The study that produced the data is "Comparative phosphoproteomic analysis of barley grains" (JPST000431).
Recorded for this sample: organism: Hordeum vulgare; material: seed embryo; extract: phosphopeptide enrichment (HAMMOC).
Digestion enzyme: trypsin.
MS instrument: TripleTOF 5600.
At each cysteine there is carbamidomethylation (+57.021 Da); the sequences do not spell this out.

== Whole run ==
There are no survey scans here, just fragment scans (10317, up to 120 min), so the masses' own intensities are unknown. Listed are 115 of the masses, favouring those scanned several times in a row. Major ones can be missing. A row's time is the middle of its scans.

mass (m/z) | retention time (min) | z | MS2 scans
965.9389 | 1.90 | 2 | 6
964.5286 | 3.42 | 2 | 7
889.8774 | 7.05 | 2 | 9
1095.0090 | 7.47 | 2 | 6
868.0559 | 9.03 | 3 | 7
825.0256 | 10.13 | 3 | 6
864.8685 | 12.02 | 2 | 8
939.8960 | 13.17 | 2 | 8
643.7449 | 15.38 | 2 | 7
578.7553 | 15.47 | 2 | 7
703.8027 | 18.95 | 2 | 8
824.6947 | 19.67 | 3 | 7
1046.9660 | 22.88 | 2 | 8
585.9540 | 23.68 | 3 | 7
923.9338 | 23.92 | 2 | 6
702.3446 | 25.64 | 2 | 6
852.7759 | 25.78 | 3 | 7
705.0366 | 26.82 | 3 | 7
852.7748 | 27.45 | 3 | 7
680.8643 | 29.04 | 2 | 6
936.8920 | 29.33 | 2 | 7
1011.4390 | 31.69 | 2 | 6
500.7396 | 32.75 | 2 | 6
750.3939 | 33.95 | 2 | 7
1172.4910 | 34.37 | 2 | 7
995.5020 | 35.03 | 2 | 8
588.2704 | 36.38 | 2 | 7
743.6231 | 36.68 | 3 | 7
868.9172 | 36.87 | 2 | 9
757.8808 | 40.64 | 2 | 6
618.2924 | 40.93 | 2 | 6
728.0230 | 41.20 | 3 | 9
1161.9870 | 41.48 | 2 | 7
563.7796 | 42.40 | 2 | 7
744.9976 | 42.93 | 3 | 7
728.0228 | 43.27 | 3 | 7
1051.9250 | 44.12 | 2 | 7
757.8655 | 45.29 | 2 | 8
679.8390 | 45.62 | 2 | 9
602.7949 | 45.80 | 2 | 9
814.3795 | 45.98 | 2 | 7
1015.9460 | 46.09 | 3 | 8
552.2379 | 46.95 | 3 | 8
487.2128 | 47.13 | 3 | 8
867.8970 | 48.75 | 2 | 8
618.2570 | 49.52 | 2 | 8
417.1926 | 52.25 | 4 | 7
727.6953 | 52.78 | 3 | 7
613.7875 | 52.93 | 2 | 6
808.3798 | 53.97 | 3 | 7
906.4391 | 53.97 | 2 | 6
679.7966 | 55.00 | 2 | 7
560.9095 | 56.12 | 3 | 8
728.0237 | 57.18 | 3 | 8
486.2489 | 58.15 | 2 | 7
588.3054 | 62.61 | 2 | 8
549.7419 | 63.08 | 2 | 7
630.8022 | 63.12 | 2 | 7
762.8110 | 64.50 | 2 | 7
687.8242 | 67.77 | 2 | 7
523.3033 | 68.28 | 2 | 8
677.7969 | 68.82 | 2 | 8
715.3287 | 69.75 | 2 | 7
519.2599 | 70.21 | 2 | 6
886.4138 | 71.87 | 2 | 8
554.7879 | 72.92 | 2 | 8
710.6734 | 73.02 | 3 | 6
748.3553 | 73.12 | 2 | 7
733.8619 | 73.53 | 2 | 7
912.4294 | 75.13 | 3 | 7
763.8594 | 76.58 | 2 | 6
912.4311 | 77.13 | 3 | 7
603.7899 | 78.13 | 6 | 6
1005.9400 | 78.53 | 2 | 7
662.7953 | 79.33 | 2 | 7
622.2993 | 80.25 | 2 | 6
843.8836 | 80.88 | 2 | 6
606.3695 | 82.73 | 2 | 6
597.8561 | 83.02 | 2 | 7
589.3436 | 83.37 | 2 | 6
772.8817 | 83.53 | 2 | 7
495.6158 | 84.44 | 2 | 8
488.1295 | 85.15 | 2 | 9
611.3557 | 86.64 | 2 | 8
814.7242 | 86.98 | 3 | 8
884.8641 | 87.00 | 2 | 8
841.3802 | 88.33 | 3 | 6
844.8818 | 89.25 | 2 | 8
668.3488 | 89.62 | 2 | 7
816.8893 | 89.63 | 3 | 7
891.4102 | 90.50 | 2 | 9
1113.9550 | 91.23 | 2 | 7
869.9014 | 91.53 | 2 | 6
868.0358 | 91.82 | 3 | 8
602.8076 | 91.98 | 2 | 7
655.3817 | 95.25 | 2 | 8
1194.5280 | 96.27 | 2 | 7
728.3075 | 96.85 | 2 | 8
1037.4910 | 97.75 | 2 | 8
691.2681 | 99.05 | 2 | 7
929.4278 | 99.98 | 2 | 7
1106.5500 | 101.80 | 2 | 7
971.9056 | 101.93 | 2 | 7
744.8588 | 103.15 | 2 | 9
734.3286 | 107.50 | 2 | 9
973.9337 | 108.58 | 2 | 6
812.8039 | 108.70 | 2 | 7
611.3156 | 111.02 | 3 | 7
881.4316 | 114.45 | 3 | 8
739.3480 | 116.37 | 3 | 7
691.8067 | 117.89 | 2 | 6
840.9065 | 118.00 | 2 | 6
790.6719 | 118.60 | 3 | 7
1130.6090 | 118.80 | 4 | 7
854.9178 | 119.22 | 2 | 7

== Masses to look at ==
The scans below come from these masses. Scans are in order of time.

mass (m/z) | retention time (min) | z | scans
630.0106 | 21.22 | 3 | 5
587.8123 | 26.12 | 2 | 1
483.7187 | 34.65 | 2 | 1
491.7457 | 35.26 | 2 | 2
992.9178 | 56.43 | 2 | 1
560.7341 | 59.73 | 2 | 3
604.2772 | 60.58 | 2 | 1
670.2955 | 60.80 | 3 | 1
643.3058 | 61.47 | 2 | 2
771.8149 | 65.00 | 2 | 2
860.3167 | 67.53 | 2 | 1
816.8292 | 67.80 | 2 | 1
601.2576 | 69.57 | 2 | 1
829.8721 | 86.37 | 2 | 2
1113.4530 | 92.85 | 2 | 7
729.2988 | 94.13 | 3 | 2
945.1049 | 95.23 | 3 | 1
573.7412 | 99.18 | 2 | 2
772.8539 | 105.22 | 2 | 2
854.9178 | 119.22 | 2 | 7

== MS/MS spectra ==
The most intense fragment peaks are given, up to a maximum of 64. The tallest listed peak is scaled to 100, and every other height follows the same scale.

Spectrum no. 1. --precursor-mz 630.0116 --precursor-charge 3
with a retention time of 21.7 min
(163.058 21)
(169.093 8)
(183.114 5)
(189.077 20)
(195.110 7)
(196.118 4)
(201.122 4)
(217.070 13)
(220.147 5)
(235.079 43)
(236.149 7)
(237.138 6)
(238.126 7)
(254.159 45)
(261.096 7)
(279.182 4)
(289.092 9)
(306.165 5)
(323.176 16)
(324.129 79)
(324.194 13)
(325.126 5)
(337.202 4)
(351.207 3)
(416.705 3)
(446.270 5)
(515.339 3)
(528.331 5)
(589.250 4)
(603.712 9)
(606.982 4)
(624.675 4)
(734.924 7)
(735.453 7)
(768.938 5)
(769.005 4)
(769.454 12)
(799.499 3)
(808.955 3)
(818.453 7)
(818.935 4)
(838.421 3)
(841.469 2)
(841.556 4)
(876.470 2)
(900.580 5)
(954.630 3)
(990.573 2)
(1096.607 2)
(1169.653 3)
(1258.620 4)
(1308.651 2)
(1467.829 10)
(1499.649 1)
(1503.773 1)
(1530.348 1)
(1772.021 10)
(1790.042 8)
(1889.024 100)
Peaks accounted for: -
Assignment: no reliable match

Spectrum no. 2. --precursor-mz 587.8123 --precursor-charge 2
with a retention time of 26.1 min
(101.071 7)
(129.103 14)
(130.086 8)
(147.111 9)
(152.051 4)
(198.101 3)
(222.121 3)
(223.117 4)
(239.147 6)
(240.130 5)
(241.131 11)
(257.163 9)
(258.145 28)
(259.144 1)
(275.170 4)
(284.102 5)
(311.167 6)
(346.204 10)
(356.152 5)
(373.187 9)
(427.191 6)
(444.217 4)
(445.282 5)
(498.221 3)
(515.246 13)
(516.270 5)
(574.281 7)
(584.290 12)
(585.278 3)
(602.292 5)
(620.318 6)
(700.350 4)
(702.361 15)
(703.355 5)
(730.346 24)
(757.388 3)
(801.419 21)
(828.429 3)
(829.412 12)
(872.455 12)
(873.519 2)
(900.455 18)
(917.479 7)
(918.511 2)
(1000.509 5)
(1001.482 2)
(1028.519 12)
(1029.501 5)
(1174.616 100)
Peaks accounted for:
  147.111 y1 +K
  275.170 y2 +Q
  346.204 y3 +A
  445.282 y4 +V
  917.479 y9
  373.187 b3 +TRD
  444.217 b4 +A
  602.292 b6 +AS
  730.346 b7 +Q
  829.412 b8 +V
  900.455 b9 +A
  1028.519 b10 +Q
  129.103 y1-H2O
  130.086 y1-NH3
  257.163 y2-H2O
  258.145 y2-NH3
  241.131 b2-NH3
  356.152 b3-NH3
  427.191 b4-NH3
  584.290 b6-H2O
  801.419 a8
  872.455 a9
  1174.616 parent
  101.071 Q immonium
Assignment: TRDAASQVAQK
Estimated probability: 0.99

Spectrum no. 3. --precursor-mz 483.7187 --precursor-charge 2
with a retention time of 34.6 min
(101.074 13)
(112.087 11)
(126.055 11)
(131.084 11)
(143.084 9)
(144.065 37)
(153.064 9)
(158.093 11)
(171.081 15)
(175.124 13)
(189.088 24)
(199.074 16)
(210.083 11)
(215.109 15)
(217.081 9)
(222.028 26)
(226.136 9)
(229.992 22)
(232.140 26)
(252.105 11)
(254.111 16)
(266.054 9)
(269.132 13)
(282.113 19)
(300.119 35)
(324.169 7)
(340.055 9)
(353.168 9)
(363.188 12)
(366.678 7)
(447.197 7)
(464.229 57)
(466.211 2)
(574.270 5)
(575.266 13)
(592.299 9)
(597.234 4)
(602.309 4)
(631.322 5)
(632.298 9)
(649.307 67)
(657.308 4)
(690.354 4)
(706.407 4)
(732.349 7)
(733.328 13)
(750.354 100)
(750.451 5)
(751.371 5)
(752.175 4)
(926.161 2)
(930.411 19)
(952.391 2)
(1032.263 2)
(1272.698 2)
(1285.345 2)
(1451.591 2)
Peaks accounted for:
  232.140 y2 +GR
  363.188 y3 +M
  464.229 y4 +T
  592.299 y5 +Q
  649.307 y6 +G
  750.354 y7 +T
  217.081 b2 +DT
  158.093 y1-NH3
  447.197 y4-NH3
  574.270 y5-H2O
  575.266 y5-NH3
  732.349 y7-H2O
  733.328 y7-NH3
  366.678 y7-H2O²⁺
  199.074 b2-H2O
  300.119 b3-H2O
  189.088 a2
  112.087 R-NH3 immonium
Assignment: DTTGQTMGR
Estimated probability: 0.99

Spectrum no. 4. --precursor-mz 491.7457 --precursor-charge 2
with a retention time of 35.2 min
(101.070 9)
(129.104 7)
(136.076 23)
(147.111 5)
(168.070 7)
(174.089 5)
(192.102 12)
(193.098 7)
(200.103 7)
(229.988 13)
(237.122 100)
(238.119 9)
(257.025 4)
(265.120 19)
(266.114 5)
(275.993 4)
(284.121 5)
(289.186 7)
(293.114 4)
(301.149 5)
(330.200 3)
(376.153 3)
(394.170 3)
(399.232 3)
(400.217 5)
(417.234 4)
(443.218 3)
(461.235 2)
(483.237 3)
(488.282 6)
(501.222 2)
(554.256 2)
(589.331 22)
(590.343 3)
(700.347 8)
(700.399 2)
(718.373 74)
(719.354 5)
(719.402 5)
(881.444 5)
Peaks accounted for:
  147.111 y1 +K
  289.186 y3 +AA
  488.282 y5 +AQ
  589.331 y6 +T
  718.373 y7 +E
  881.444 y8 +Y
  265.120 b2 +TY
  129.104 y1-H2O
  399.232 y4-H2O
  400.217 y4-NH3
  376.153 b3-H2O
  237.122 a2
  483.237 parent-NH3²⁺
  200.103 internal AQ
  293.114 internal YE
  301.149 internal TAQ
  101.070 Q immonium
  136.076 Y immonium
Assignment: TYETAQAAK
Estimated probability: 0.99

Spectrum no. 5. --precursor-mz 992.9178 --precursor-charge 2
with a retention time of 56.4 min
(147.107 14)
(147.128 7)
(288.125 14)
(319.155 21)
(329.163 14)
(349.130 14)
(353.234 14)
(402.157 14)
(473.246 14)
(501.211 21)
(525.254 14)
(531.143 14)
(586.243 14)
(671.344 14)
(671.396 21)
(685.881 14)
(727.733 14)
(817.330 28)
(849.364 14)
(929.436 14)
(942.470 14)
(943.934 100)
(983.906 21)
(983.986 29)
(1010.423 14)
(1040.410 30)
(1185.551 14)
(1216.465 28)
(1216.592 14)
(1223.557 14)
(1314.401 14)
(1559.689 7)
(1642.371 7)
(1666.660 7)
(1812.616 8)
Peaks accounted for:
  319.155 y3 +GDK
  671.396 y6 +PVR
  849.364 y16²⁺
  288.125 b3 +ATD
  402.157 b4 +N
  817.330 b8
  1666.660 b16
  942.470 y9-H3PO4
  1185.551 y12-H3PO4
  1216.465 b13-H3PO4
  943.934 parent-H3PO4²⁺
  983.906 parent-H2O²⁺
Assignment: ATDNVSNDGASDS[Phospho]PVRGDK
Estimated probability: 0.50
Not ruled out: ATDNVSNDGAS[Phospho]DSPVRGDK (confidence 0.05)

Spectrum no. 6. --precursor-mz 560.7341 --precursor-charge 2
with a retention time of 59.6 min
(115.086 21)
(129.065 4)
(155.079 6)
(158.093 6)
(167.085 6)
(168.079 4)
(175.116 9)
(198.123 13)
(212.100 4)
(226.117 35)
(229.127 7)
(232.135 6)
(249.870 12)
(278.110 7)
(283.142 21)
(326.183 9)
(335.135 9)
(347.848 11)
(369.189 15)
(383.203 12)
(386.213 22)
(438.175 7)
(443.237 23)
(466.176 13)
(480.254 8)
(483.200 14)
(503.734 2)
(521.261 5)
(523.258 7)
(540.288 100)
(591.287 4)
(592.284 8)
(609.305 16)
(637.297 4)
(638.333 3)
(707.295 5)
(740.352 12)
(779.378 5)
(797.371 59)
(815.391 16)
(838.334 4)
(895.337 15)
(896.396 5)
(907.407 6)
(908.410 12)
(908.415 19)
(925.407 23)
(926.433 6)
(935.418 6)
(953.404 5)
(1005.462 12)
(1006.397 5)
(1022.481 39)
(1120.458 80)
Peaks accounted for:
  175.116 y1 +R
  386.213 y4 +PGG
  443.237 y5 +G
  540.288 y6 +P
  707.295 y7 +S[Phospho]
  838.334 y8 +M
  895.337 y9 +G
  226.117 b2 +PQ
  283.142 b3 +G
  158.093 y1-NH3
  369.189 y4-NH3
  523.258 y6-NH3
  609.305 y7-H3PO4
  740.352 y8-H3PO4
  797.371 y9-H3PO4
  1006.397 y10-NH3
  483.200 b5-H3PO4
  198.123 a2
  1120.458 parent
  212.100 internal GPG
Assignment: PQGMS[Phospho]PGPGGR
Estimated probability: 0.99

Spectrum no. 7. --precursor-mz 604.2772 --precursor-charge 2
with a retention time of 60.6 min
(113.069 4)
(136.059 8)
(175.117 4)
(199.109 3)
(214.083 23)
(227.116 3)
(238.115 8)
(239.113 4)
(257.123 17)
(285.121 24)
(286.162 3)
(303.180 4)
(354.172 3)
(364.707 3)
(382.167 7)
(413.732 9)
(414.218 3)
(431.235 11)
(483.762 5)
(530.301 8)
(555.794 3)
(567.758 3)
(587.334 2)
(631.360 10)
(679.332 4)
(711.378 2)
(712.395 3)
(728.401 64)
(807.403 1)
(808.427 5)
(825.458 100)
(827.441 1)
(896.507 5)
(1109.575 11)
Peaks accounted for:
  175.117 y1 +R
  303.180 y3 +GA
  431.235 y4 +Q
  530.301 y5 +V
  631.360 y6 +T
  728.401 y7 +P
  364.707 y7²⁺
  825.458 y8 +P
  896.507 y9 +A
  711.378 y7-NH3
  808.427 y8-NH3
  214.083 b3-H3PO4
  285.121 b4-H3PO4
  382.167 b5-H3PO4
  679.332 b8-H3PO4
  807.403 b9-H3PO4
  199.109 internal PT
  257.123 internal QGA
Assignment: SGS[Phospho]APPTVQGAR
Estimated probability: 0.70
Not ruled out: S[Phospho]GSAPPTVQGAR (confidence 0.30)

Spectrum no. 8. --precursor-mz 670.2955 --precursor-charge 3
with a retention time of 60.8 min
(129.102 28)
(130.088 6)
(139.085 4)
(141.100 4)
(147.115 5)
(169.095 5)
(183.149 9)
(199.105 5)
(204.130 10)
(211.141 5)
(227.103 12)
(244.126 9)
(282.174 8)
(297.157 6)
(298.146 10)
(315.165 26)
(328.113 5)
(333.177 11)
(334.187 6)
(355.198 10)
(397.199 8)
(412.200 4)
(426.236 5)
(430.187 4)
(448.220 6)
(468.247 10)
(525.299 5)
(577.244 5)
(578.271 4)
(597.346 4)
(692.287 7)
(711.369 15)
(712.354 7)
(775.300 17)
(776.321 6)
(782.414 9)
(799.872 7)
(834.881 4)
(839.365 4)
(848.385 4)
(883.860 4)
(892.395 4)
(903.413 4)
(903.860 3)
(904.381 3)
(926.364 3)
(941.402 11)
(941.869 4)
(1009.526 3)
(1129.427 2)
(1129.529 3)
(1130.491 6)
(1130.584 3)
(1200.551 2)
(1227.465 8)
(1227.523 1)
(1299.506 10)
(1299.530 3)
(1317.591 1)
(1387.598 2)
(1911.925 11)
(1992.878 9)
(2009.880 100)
Peaks accounted for:
  147.115 y1 +K
  204.130 y2 +G
  333.177 y3 +E
  577.244 y5 +ED
  692.287 y6 +D
  1227.465 y10
  244.126 b2 +KD
  315.165 b3 +A
  525.299 b5 +PI
  711.369 b7 +AD
  782.414 b8 +A
  1317.591 b12
  129.102 y1-H2O
  130.088 y1-NH3
  430.187 y4-H2O
  775.300 y7-H3PO4
  903.413 y8-H3PO4
  1200.551 y11-H3PO4
  839.365 y15-NH3²⁺
  227.103 b2-NH3
  297.157 b3-H2O
  355.198 internal PEK
  426.236 internal APEK
Assignment: KDAPIADAPEKT[Phospho]DEDEGK
Estimated probability: 0.99

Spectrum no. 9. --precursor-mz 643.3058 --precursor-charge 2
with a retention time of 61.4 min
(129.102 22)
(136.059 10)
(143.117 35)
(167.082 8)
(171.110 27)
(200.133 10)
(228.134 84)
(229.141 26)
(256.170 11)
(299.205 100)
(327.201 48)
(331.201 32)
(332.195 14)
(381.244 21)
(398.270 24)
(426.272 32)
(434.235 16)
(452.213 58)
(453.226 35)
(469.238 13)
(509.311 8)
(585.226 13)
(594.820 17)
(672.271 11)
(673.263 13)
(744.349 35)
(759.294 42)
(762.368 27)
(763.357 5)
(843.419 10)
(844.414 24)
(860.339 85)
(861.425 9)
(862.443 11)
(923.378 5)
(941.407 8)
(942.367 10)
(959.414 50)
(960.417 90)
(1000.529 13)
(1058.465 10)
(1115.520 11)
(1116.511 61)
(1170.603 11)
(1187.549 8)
Peaks accounted for:
  331.201 y3 +PSK
  585.226 y5 +SS[Phospho]
  672.271 y6 +S
  759.294 y7 +S
  860.339 y8 +T
  959.414 y9 +V
  1058.465 y10 +V
  1115.520 y11 +G
  171.110 b2 +VA
  228.134 b3 +G
  327.201 b4 +V
  426.272 b5 +V
  129.102 y1-H2O
  762.368 y8-H3PO4
  861.425 y9-H3PO4
  941.407 y9-H2O
  942.367 y9-NH3
  509.311 b6-H2O
  143.117 a2
Assignment: VAGVVTSSSS[Phospho]PSK
Estimated probability: 0.70
Not ruled out: VAGVVTSSS[Phospho]SPSK (confidence 0.20)

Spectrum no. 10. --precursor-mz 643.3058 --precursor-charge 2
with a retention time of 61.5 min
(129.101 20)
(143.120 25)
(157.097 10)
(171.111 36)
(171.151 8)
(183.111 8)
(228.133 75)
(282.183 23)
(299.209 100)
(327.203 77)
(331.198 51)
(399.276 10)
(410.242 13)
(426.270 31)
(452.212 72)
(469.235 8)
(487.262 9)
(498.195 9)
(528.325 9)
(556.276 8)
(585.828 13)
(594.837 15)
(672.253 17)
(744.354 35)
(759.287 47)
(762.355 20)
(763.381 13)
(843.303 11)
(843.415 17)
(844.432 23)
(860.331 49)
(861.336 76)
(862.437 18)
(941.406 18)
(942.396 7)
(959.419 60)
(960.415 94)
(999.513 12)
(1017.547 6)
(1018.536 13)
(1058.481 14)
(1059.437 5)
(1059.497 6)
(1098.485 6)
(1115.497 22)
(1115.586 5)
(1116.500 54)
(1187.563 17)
Peaks accounted for:
  331.198 y3 +PSK
  498.195 y4 +S[Phospho]
  672.253 y6 +SS
  759.287 y7 +S
  860.331 y8 +T
  959.419 y9 +V
  1058.481 y10 +V
  1115.497 y11 +G
  171.111 b2 +VA
  228.133 b3 +G
  327.203 b4 +V
  426.270 b5 +V
  129.101 y1-H2O
  762.355 y8-H3PO4
  843.303 y8-NH3
  941.406 y9-H2O
  942.396 y9-NH3
  1098.485 y11-NH3
  143.120 a2
  299.209 a4
  157.097 internal GV
Assignment: VAGVVTSSSS[Phospho]PSK
Estimated probability: 0.90

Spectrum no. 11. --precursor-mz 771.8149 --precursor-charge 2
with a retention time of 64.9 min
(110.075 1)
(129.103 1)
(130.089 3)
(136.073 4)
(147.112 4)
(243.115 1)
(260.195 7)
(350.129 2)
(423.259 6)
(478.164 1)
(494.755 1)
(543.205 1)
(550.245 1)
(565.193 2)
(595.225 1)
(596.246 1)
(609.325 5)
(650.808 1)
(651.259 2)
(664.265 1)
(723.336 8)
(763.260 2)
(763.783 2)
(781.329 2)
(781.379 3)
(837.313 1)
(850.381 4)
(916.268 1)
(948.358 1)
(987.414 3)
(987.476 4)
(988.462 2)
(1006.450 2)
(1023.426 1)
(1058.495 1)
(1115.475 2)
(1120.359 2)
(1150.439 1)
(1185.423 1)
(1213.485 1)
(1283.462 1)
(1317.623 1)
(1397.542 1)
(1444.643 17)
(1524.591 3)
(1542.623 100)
Peaks accounted for:
  147.112 y1 +K
  260.195 y2 +L
  423.259 y3 +Y
  609.325 y5 +GE
  781.379 y7 +GD
  948.358 y8 +S[Phospho]
  1213.485 y11 +GAH
  1120.359 b12
  129.103 y1-H2O
  130.089 y1-NH3
  850.381 y8-H3PO4
  1058.495 y10-H3PO4
  1397.542 y13-NH3
  1542.623 parent
  136.073 Y immonium
Assignment: GANSGAHS[Phospho]GDGEYLK
Estimated probability: 0.99

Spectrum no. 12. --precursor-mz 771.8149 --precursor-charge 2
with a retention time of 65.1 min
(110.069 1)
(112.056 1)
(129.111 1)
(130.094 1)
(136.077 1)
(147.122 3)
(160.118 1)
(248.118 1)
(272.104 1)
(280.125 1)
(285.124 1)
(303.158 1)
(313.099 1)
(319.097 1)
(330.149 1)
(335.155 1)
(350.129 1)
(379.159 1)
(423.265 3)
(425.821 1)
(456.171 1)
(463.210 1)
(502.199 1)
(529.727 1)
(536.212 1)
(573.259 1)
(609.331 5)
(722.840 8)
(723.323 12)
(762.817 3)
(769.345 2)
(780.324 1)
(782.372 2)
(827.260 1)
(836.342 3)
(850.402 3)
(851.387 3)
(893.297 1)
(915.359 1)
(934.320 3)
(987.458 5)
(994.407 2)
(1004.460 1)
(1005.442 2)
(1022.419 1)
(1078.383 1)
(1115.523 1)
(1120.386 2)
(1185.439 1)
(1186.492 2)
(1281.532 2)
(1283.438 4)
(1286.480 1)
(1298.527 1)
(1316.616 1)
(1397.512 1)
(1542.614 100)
Peaks accounted for:
  423.265 y3 +YLK
  609.331 y5 +GE
  330.149 b4
  934.320 b10
  1120.386 b12 +GE
  1283.438 b13 +Y
  850.402 y8-H3PO4
  987.458 y9-H3PO4
  1115.523 y11-H3PO4
  1316.616 y13-H3PO4
  836.342 b10-H3PO4
  1022.419 b12-H3PO4
  1185.439 b13-H3PO4
  1298.527 b14-H3PO4
  722.840 parent-H3PO4²⁺
  762.817 parent-H2O²⁺
  110.069 H immonium
  136.077 Y immonium
Assignment: GANSGAHS[Phospho]GDGEYLK
Estimated probability: 0.98

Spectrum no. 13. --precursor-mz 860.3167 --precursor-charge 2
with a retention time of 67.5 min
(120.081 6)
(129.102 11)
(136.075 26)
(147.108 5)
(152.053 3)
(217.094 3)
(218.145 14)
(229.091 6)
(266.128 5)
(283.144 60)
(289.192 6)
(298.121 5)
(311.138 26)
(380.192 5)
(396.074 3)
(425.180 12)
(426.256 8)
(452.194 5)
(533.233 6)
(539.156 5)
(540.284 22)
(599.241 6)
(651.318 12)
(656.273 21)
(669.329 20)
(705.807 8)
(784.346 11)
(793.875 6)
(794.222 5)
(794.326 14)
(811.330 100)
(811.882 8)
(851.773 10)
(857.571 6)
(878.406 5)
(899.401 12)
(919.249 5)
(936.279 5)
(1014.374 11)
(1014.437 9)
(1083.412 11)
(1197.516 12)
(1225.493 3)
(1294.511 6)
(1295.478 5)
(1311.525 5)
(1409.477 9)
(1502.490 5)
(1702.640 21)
Peaks accounted for:
  289.192 y3 +AAK
  540.284 y6 +GGH
  669.329 y7 +E
  784.346 y8 +D
  899.401 y9 +D
  1295.478 y12 +NS[Phospho]D
  1409.477 y13 +N
  311.138 b2 +YF
  425.180 b3 +N
  936.279 b7
  1502.490 b13
  129.102 y1-H2O
  651.318 y7-H2O
  1083.412 y11-H3PO4
  599.241 y12-H3PO4²⁺
  1311.525 y13-H3PO4
  656.273 y13-H3PO4²⁺
  919.249 b7-NH3
  283.144 a2
  811.330 parent-H3PO4²⁺
  229.091 internal NN
  120.081 F immonium
  136.075 Y immonium
Assignment: YFNNS[Phospho]DDDEGGHAAK
Estimated probability: 0.99

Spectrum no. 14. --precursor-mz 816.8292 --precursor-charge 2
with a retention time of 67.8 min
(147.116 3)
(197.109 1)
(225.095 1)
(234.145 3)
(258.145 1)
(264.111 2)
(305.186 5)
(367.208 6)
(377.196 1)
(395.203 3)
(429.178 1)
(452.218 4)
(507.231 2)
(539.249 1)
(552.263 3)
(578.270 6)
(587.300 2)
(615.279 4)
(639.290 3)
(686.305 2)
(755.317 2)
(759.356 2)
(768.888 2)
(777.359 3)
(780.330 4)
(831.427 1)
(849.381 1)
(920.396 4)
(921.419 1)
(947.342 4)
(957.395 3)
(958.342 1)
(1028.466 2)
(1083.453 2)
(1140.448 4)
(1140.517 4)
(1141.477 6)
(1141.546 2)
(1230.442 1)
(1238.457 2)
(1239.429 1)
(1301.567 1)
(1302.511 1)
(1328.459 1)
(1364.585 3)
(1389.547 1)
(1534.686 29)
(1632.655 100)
Peaks accounted for:
  234.145 y2 +SK
  305.186 y3 +A
  507.231 y5 +SD
  578.270 y6 +A
  780.330 y8 +SD
  947.342 y9 +S[Phospho]
  1238.457 y12 +GYA
  258.145 b3 +GLS
  395.203 b4 +H
  452.218 b5 +G
  615.279 b6 +Y
  1328.459 b13
  920.396 y10-H3PO4
  1083.453 y11-H3PO4
  1364.585 y14-H3PO4
  377.196 b4-H2O
  957.395 b10-H3PO4
  367.208 a4
  1632.655 parent
Assignment: GLSHGYAS[Phospho]SDASDASK
Estimated probability: 0.95

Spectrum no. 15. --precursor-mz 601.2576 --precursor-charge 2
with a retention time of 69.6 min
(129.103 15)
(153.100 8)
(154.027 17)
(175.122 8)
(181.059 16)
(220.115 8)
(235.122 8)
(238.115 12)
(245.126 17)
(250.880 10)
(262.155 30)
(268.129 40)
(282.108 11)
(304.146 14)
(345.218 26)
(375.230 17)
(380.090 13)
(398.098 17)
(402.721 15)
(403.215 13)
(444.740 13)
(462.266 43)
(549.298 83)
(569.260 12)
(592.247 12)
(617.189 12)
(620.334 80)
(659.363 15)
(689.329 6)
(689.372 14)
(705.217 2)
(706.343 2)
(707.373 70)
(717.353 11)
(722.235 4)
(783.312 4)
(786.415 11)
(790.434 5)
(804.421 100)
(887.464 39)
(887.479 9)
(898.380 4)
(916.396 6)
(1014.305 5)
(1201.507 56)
Peaks accounted for:
  175.122 y1 +R
  262.155 y2 +S
  375.230 y3 +I
  462.266 y4 +S
  549.298 y5 +S
  620.334 y6 +A
  707.373 y7 +S
  804.421 y8 +P
  402.721 y8²⁺
  398.098 b3 +EST[Phospho]
  245.126 y2-NH3
  786.415 y8-H2O
  887.464 y9-H3PO4
  380.090 b3-H2O
  722.235 b7-H2O
  592.247 parent-H2O²⁺
  1201.507 parent
Assignment: EST[Phospho]PSASSISR
Estimated probability: 0.50
Not ruled out: ES[Phospho]TPSASSISR (confidence 0.45)

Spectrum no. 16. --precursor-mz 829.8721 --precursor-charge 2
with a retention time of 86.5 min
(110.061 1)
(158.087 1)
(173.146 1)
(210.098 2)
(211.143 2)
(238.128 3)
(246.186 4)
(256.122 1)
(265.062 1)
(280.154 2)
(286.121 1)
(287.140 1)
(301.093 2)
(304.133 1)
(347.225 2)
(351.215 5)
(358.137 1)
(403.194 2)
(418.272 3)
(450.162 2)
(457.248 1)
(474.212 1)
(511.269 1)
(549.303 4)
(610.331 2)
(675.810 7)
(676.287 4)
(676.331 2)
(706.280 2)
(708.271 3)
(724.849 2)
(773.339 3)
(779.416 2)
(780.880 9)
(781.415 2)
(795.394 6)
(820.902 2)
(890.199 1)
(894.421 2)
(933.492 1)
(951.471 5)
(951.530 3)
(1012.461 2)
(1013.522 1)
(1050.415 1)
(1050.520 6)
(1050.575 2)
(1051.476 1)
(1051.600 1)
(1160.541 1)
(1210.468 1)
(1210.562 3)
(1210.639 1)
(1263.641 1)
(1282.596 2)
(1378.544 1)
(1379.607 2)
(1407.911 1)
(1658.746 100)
Peaks accounted for:
  347.225 y3 +TVK
  418.272 y4 +A
  549.303 y5 +M
  779.416 y7 +MV
  951.471 y9 +GD
  1050.520 y10 +V
  1210.562 y11 +C
  773.339 y14²⁺ +PS[Phospho]A
  211.143 b2 +LP
  708.271 b6
  675.810 y13-H3PO4²⁺
  1012.461 b10-H3PO4
  780.880 parent-H3PO4²⁺
  286.121 internal MAT-H2O
  304.133 internal MAT
Assignment: LPS[Phospho]ACVGDMVMATVK
Estimated probability: 0.99

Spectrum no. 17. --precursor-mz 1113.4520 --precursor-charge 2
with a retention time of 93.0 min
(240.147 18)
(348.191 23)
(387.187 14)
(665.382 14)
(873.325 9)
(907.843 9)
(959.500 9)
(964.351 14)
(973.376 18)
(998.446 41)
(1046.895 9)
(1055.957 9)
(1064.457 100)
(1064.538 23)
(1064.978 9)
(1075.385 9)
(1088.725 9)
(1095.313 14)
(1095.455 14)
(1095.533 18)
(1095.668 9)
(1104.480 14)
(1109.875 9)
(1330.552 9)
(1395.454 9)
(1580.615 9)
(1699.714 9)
Peaks accounted for: -
Assignment: none found

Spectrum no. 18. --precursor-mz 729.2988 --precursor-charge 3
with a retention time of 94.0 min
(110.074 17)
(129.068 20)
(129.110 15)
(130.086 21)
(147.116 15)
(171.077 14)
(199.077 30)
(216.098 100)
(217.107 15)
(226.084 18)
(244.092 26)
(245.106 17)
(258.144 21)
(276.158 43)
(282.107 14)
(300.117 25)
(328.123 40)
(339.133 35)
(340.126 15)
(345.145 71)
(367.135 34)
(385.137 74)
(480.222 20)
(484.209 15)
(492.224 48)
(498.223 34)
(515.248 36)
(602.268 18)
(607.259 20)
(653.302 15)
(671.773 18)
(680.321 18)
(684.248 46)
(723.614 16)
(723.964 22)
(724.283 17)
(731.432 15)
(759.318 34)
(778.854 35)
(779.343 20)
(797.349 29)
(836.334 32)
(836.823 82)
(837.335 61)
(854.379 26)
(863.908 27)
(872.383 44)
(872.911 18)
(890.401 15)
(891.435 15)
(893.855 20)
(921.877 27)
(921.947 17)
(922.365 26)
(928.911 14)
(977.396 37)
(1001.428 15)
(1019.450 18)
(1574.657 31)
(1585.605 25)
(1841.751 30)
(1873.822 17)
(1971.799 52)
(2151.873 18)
Peaks accounted for:
  276.158 y2 +EK
  492.224 y4 +SE
  607.259 y5 +D
  836.334 y15²⁺
  1841.751 y17 +GL
  216.098 b2 +TN
  345.145 b3 +E
  515.248 b5 +GL
  602.268 b6 +S
  130.086 y1-NH3
  258.144 y2-H2O
  890.401 y8-H3PO4
  1019.450 y9-H3PO4
  872.383 y17-H3PO4²⁺
  977.396 y18-NH3²⁺
  385.137 b4-NH3
  498.223 b5-NH3
  723.614 parent-NH3³⁺
  244.092 internal GAD
  340.126 internal DSH
  110.074 H immonium
Assignment: TNEGLSGADSHEITS[Phospho]DSEEK
Estimated probability: 0.45
Not ruled out: TNEGLSGADSHEIT[Phospho]SDSEEK (confidence 0.40)

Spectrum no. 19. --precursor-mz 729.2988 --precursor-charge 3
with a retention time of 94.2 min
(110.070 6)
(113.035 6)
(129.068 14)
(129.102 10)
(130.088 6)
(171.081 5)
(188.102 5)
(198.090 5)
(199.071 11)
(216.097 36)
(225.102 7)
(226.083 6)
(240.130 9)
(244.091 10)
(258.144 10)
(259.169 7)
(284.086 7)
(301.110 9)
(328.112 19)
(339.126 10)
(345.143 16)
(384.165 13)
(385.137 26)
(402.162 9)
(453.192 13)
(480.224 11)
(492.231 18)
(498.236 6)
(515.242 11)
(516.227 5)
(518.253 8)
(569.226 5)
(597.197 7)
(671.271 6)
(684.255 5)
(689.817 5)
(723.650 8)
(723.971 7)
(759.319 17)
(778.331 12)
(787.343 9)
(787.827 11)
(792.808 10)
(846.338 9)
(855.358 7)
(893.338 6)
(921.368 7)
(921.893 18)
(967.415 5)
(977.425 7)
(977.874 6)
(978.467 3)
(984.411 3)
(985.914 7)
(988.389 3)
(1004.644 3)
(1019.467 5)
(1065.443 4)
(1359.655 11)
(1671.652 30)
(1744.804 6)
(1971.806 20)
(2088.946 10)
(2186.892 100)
Peaks accounted for:
  492.231 y4
  988.389 y8
  671.271 y11²⁺ +SHE
  792.808 y14²⁺ +GAD
  1671.652 y15 +S
  921.368 y17²⁺ +GL
  985.914 y18²⁺ +E
  216.097 b2 +TN
  345.143 b3 +E
  402.162 b4 +G
  515.242 b5 +L
  129.102 y1-H2O
  130.088 y1-NH3
  258.144 y2-H2O
  1019.467 y9-H3PO4
  787.343 y15-H3PO4²⁺
  198.090 b2-H2O
  199.071 b2-NH3
  328.112 b3-NH3
  385.137 b4-NH3
  188.102 a2
  244.091 internal GAD
  110.070 H immonium
Assignment: TNEGLSGADSHEITS[Phospho]DSEEK
Estimated probability: 0.45
Not ruled out: TNEGLSGADSHEIT[Phospho]SDSEEK (confidence 0.40)

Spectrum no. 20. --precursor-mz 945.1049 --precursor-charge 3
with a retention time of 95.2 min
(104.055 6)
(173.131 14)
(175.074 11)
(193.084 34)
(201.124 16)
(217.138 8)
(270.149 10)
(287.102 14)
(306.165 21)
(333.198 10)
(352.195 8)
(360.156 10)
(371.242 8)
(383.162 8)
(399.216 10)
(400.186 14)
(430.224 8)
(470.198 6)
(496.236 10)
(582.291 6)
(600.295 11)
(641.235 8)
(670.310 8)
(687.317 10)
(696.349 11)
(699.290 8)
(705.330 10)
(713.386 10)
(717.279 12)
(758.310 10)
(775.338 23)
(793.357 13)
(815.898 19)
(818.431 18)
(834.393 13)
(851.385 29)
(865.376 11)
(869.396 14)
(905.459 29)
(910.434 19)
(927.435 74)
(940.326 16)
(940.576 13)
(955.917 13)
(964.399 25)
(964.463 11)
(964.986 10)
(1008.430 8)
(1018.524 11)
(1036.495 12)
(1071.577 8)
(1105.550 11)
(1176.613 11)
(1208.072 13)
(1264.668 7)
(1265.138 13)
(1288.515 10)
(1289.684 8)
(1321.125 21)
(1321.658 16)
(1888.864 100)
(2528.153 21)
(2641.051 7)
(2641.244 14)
Peaks accounted for:
  193.084 y2 +SS
  306.165 y3 +I
  705.330 y7
  818.431 y8 +L
  905.459 y9 +S
  1018.524 y10 +L
  1176.613 y12 +AS
  1289.684 y13 +L
  1288.515 b11
  1008.430 b18²⁺
  2528.153 b23
  2641.244 b24 +I
  1321.125 b24²⁺
  175.074 y2-H2O
  955.917 b17-H2O²⁺
  400.186 internal LNDG
Assignment: SAQQHTNQS[Phospho]PEQQLASLSLNDGLISS
Estimated probability: 0.55
Not ruled out: S[Phospho]AQQHTNQSPEQQLASLSLNDGLISS (confidence 0.30)

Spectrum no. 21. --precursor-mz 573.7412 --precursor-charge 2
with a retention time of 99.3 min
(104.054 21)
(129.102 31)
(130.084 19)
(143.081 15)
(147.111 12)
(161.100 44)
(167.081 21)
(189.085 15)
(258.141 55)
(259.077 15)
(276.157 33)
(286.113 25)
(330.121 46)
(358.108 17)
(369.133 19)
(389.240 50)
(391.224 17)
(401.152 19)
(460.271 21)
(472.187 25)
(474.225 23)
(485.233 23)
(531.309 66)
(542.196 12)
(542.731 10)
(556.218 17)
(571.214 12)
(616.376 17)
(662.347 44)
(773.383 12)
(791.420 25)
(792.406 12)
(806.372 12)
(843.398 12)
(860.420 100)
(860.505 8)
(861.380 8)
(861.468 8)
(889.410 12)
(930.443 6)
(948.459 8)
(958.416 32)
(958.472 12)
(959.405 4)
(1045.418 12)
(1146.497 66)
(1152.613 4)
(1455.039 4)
Peaks accounted for:
  147.111 y1 +K
  276.157 y2 +E
  389.240 y3 +I
  460.271 y4 +A
  531.309 y5 +A
  662.347 y6 +M
  1045.418 y9 +SS[Phospho]E
  189.085 b2 +TS
  129.102 y1-H2O
  130.084 y1-NH3
  258.141 y2-H2O
  773.383 y7-H2O
  860.420 y8-H3PO4
  474.225 y9-H3PO4²⁺
  143.081 internal AA
Assignment: TSS[Phospho]EMAAIEK
Estimated probability: 0.98

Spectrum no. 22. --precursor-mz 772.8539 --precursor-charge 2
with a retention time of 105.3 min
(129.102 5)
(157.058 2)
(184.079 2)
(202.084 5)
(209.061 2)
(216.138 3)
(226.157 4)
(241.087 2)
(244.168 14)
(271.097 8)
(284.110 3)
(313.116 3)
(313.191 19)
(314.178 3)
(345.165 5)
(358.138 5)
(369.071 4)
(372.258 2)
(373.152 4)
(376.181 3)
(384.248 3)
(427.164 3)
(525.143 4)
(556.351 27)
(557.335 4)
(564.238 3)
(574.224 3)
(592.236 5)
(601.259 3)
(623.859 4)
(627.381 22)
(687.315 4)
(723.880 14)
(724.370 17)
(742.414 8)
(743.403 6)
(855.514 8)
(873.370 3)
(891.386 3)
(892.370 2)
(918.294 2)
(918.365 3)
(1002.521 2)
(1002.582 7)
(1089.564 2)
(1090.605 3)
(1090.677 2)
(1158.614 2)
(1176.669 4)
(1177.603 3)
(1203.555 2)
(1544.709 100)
Peaks accounted for:
  244.168 y2 +PK
  372.258 y3 +K
  556.351 y5 +PS
  627.381 y6 +A
  742.414 y7 +D
  855.514 y8 +L
  1002.582 y9 +F
  202.084 b2 +SN
  129.102 y1-H2O
  226.157 y2-H2O
  1158.614 y11-H2O
  358.138 b4-H3PO4
  525.143 b5-H2O
  592.236 b6-H3PO4
  891.386 b9-H3PO4
  1203.555 b12-H3PO4
  723.880 parent-H3PO4²⁺
  1544.709 parent
  313.191 internal PSK
Assignment: SNS[Phospho]SSFLDAPSKPK
Estimated probability: 0.40
Not ruled out: SNSS[Phospho]SFLDAPSKPK (confidence 0.40); SNSSS[Phospho]FLDAPSKPK (confidence 0.15)

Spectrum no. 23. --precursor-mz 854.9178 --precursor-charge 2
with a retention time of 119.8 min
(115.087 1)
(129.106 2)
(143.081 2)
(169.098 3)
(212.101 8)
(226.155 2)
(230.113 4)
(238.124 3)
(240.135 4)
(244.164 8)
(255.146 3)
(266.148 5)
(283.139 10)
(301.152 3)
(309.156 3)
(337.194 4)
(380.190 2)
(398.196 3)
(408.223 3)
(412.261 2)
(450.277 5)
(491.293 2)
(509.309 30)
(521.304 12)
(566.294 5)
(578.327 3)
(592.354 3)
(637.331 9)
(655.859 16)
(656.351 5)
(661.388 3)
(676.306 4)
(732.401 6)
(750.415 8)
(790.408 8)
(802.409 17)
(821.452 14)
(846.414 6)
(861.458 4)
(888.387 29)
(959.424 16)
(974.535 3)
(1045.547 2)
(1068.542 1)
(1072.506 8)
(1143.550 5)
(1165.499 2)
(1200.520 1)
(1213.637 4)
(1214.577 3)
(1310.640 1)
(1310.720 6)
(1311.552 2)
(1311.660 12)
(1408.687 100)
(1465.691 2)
Peaks accounted for:
  244.164 y2 +PK
  412.261 y4 +PA
  509.309 y5 +P
  676.306 y6 +S[Phospho]
  888.387 y8 +PD
  959.424 y9 +A
  1072.506 y10 +L
  1143.550 y11 +A
  1214.577 y12 +A
  1408.687 y14 +PP
  143.081 b2 +AA
  230.113 b3 +S
  301.152 b4 +A
  566.294 b7 +PPA
  637.331 b8 +A
  750.415 b9 +L
  821.452 b10 +A
  1200.520 b13 +PDS[Phospho]
  1465.691 b16 +PPA
  226.155 y2-H2O
  578.327 y6-H3PO4
  790.408 y8-H3PO4
  861.458 y9-H3PO4
  974.535 y10-H3PO4
  1310.720 y14-H3PO4
  655.859 y14-H3PO4²⁺
  212.101 b3-H2O
  283.139 b4-H2O
  380.190 b5-H2O
  732.401 b9-H2O
  115.087 a2
  846.414 parent-NH3²⁺
  169.098 internal AP
  240.135 internal PAA
  266.148 internal APP
Assignment: AASAPPAALAPDS[Phospho]PPAPK
Estimated probability: 0.99

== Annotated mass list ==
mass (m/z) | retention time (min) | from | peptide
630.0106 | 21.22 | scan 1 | no label
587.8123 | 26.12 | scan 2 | TRDAASQVAQK
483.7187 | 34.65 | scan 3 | DTTGQTMGR
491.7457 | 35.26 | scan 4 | TYETAQAAK
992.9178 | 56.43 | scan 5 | ATDNVSNDGASDS[Phospho]PVRGDK (only a guess)
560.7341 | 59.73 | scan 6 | PQGMS[Phospho]PGPGGR
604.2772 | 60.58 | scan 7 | SGS[Phospho]APPTVQGAR (site uncertain)
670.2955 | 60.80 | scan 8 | KDAPIADAPEKT[Phospho]DEDEGK
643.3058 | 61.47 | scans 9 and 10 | VAGVVTSSSS[Phospho]PSK
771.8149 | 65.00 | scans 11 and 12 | GANSGAHS[Phospho]GDGEYLK
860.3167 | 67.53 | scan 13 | YFNNS[Phospho]DDDEGGHAAK
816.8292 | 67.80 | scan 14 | GLSHGYAS[Phospho]SDASDASK
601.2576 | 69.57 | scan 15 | EST[Phospho]PSASSISR (site uncertain)
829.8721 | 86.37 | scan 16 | LPS[Phospho]ACVGDMVMATVK
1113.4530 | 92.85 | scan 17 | no label
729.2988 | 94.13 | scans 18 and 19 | TNEGLSGADSHEITS[Phospho]DSEEK (site uncertain)
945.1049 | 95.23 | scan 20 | SAQQHTNQS[Phospho]PEQQLASLSLNDGLISS (site uncertain)
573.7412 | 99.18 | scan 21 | TSS[Phospho]EMAAIEK
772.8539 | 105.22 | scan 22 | SNS[Phospho]SSFLDAPSKPK (site uncertain)
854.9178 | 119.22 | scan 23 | AASAPPAALAPDS[Phospho]PPAPK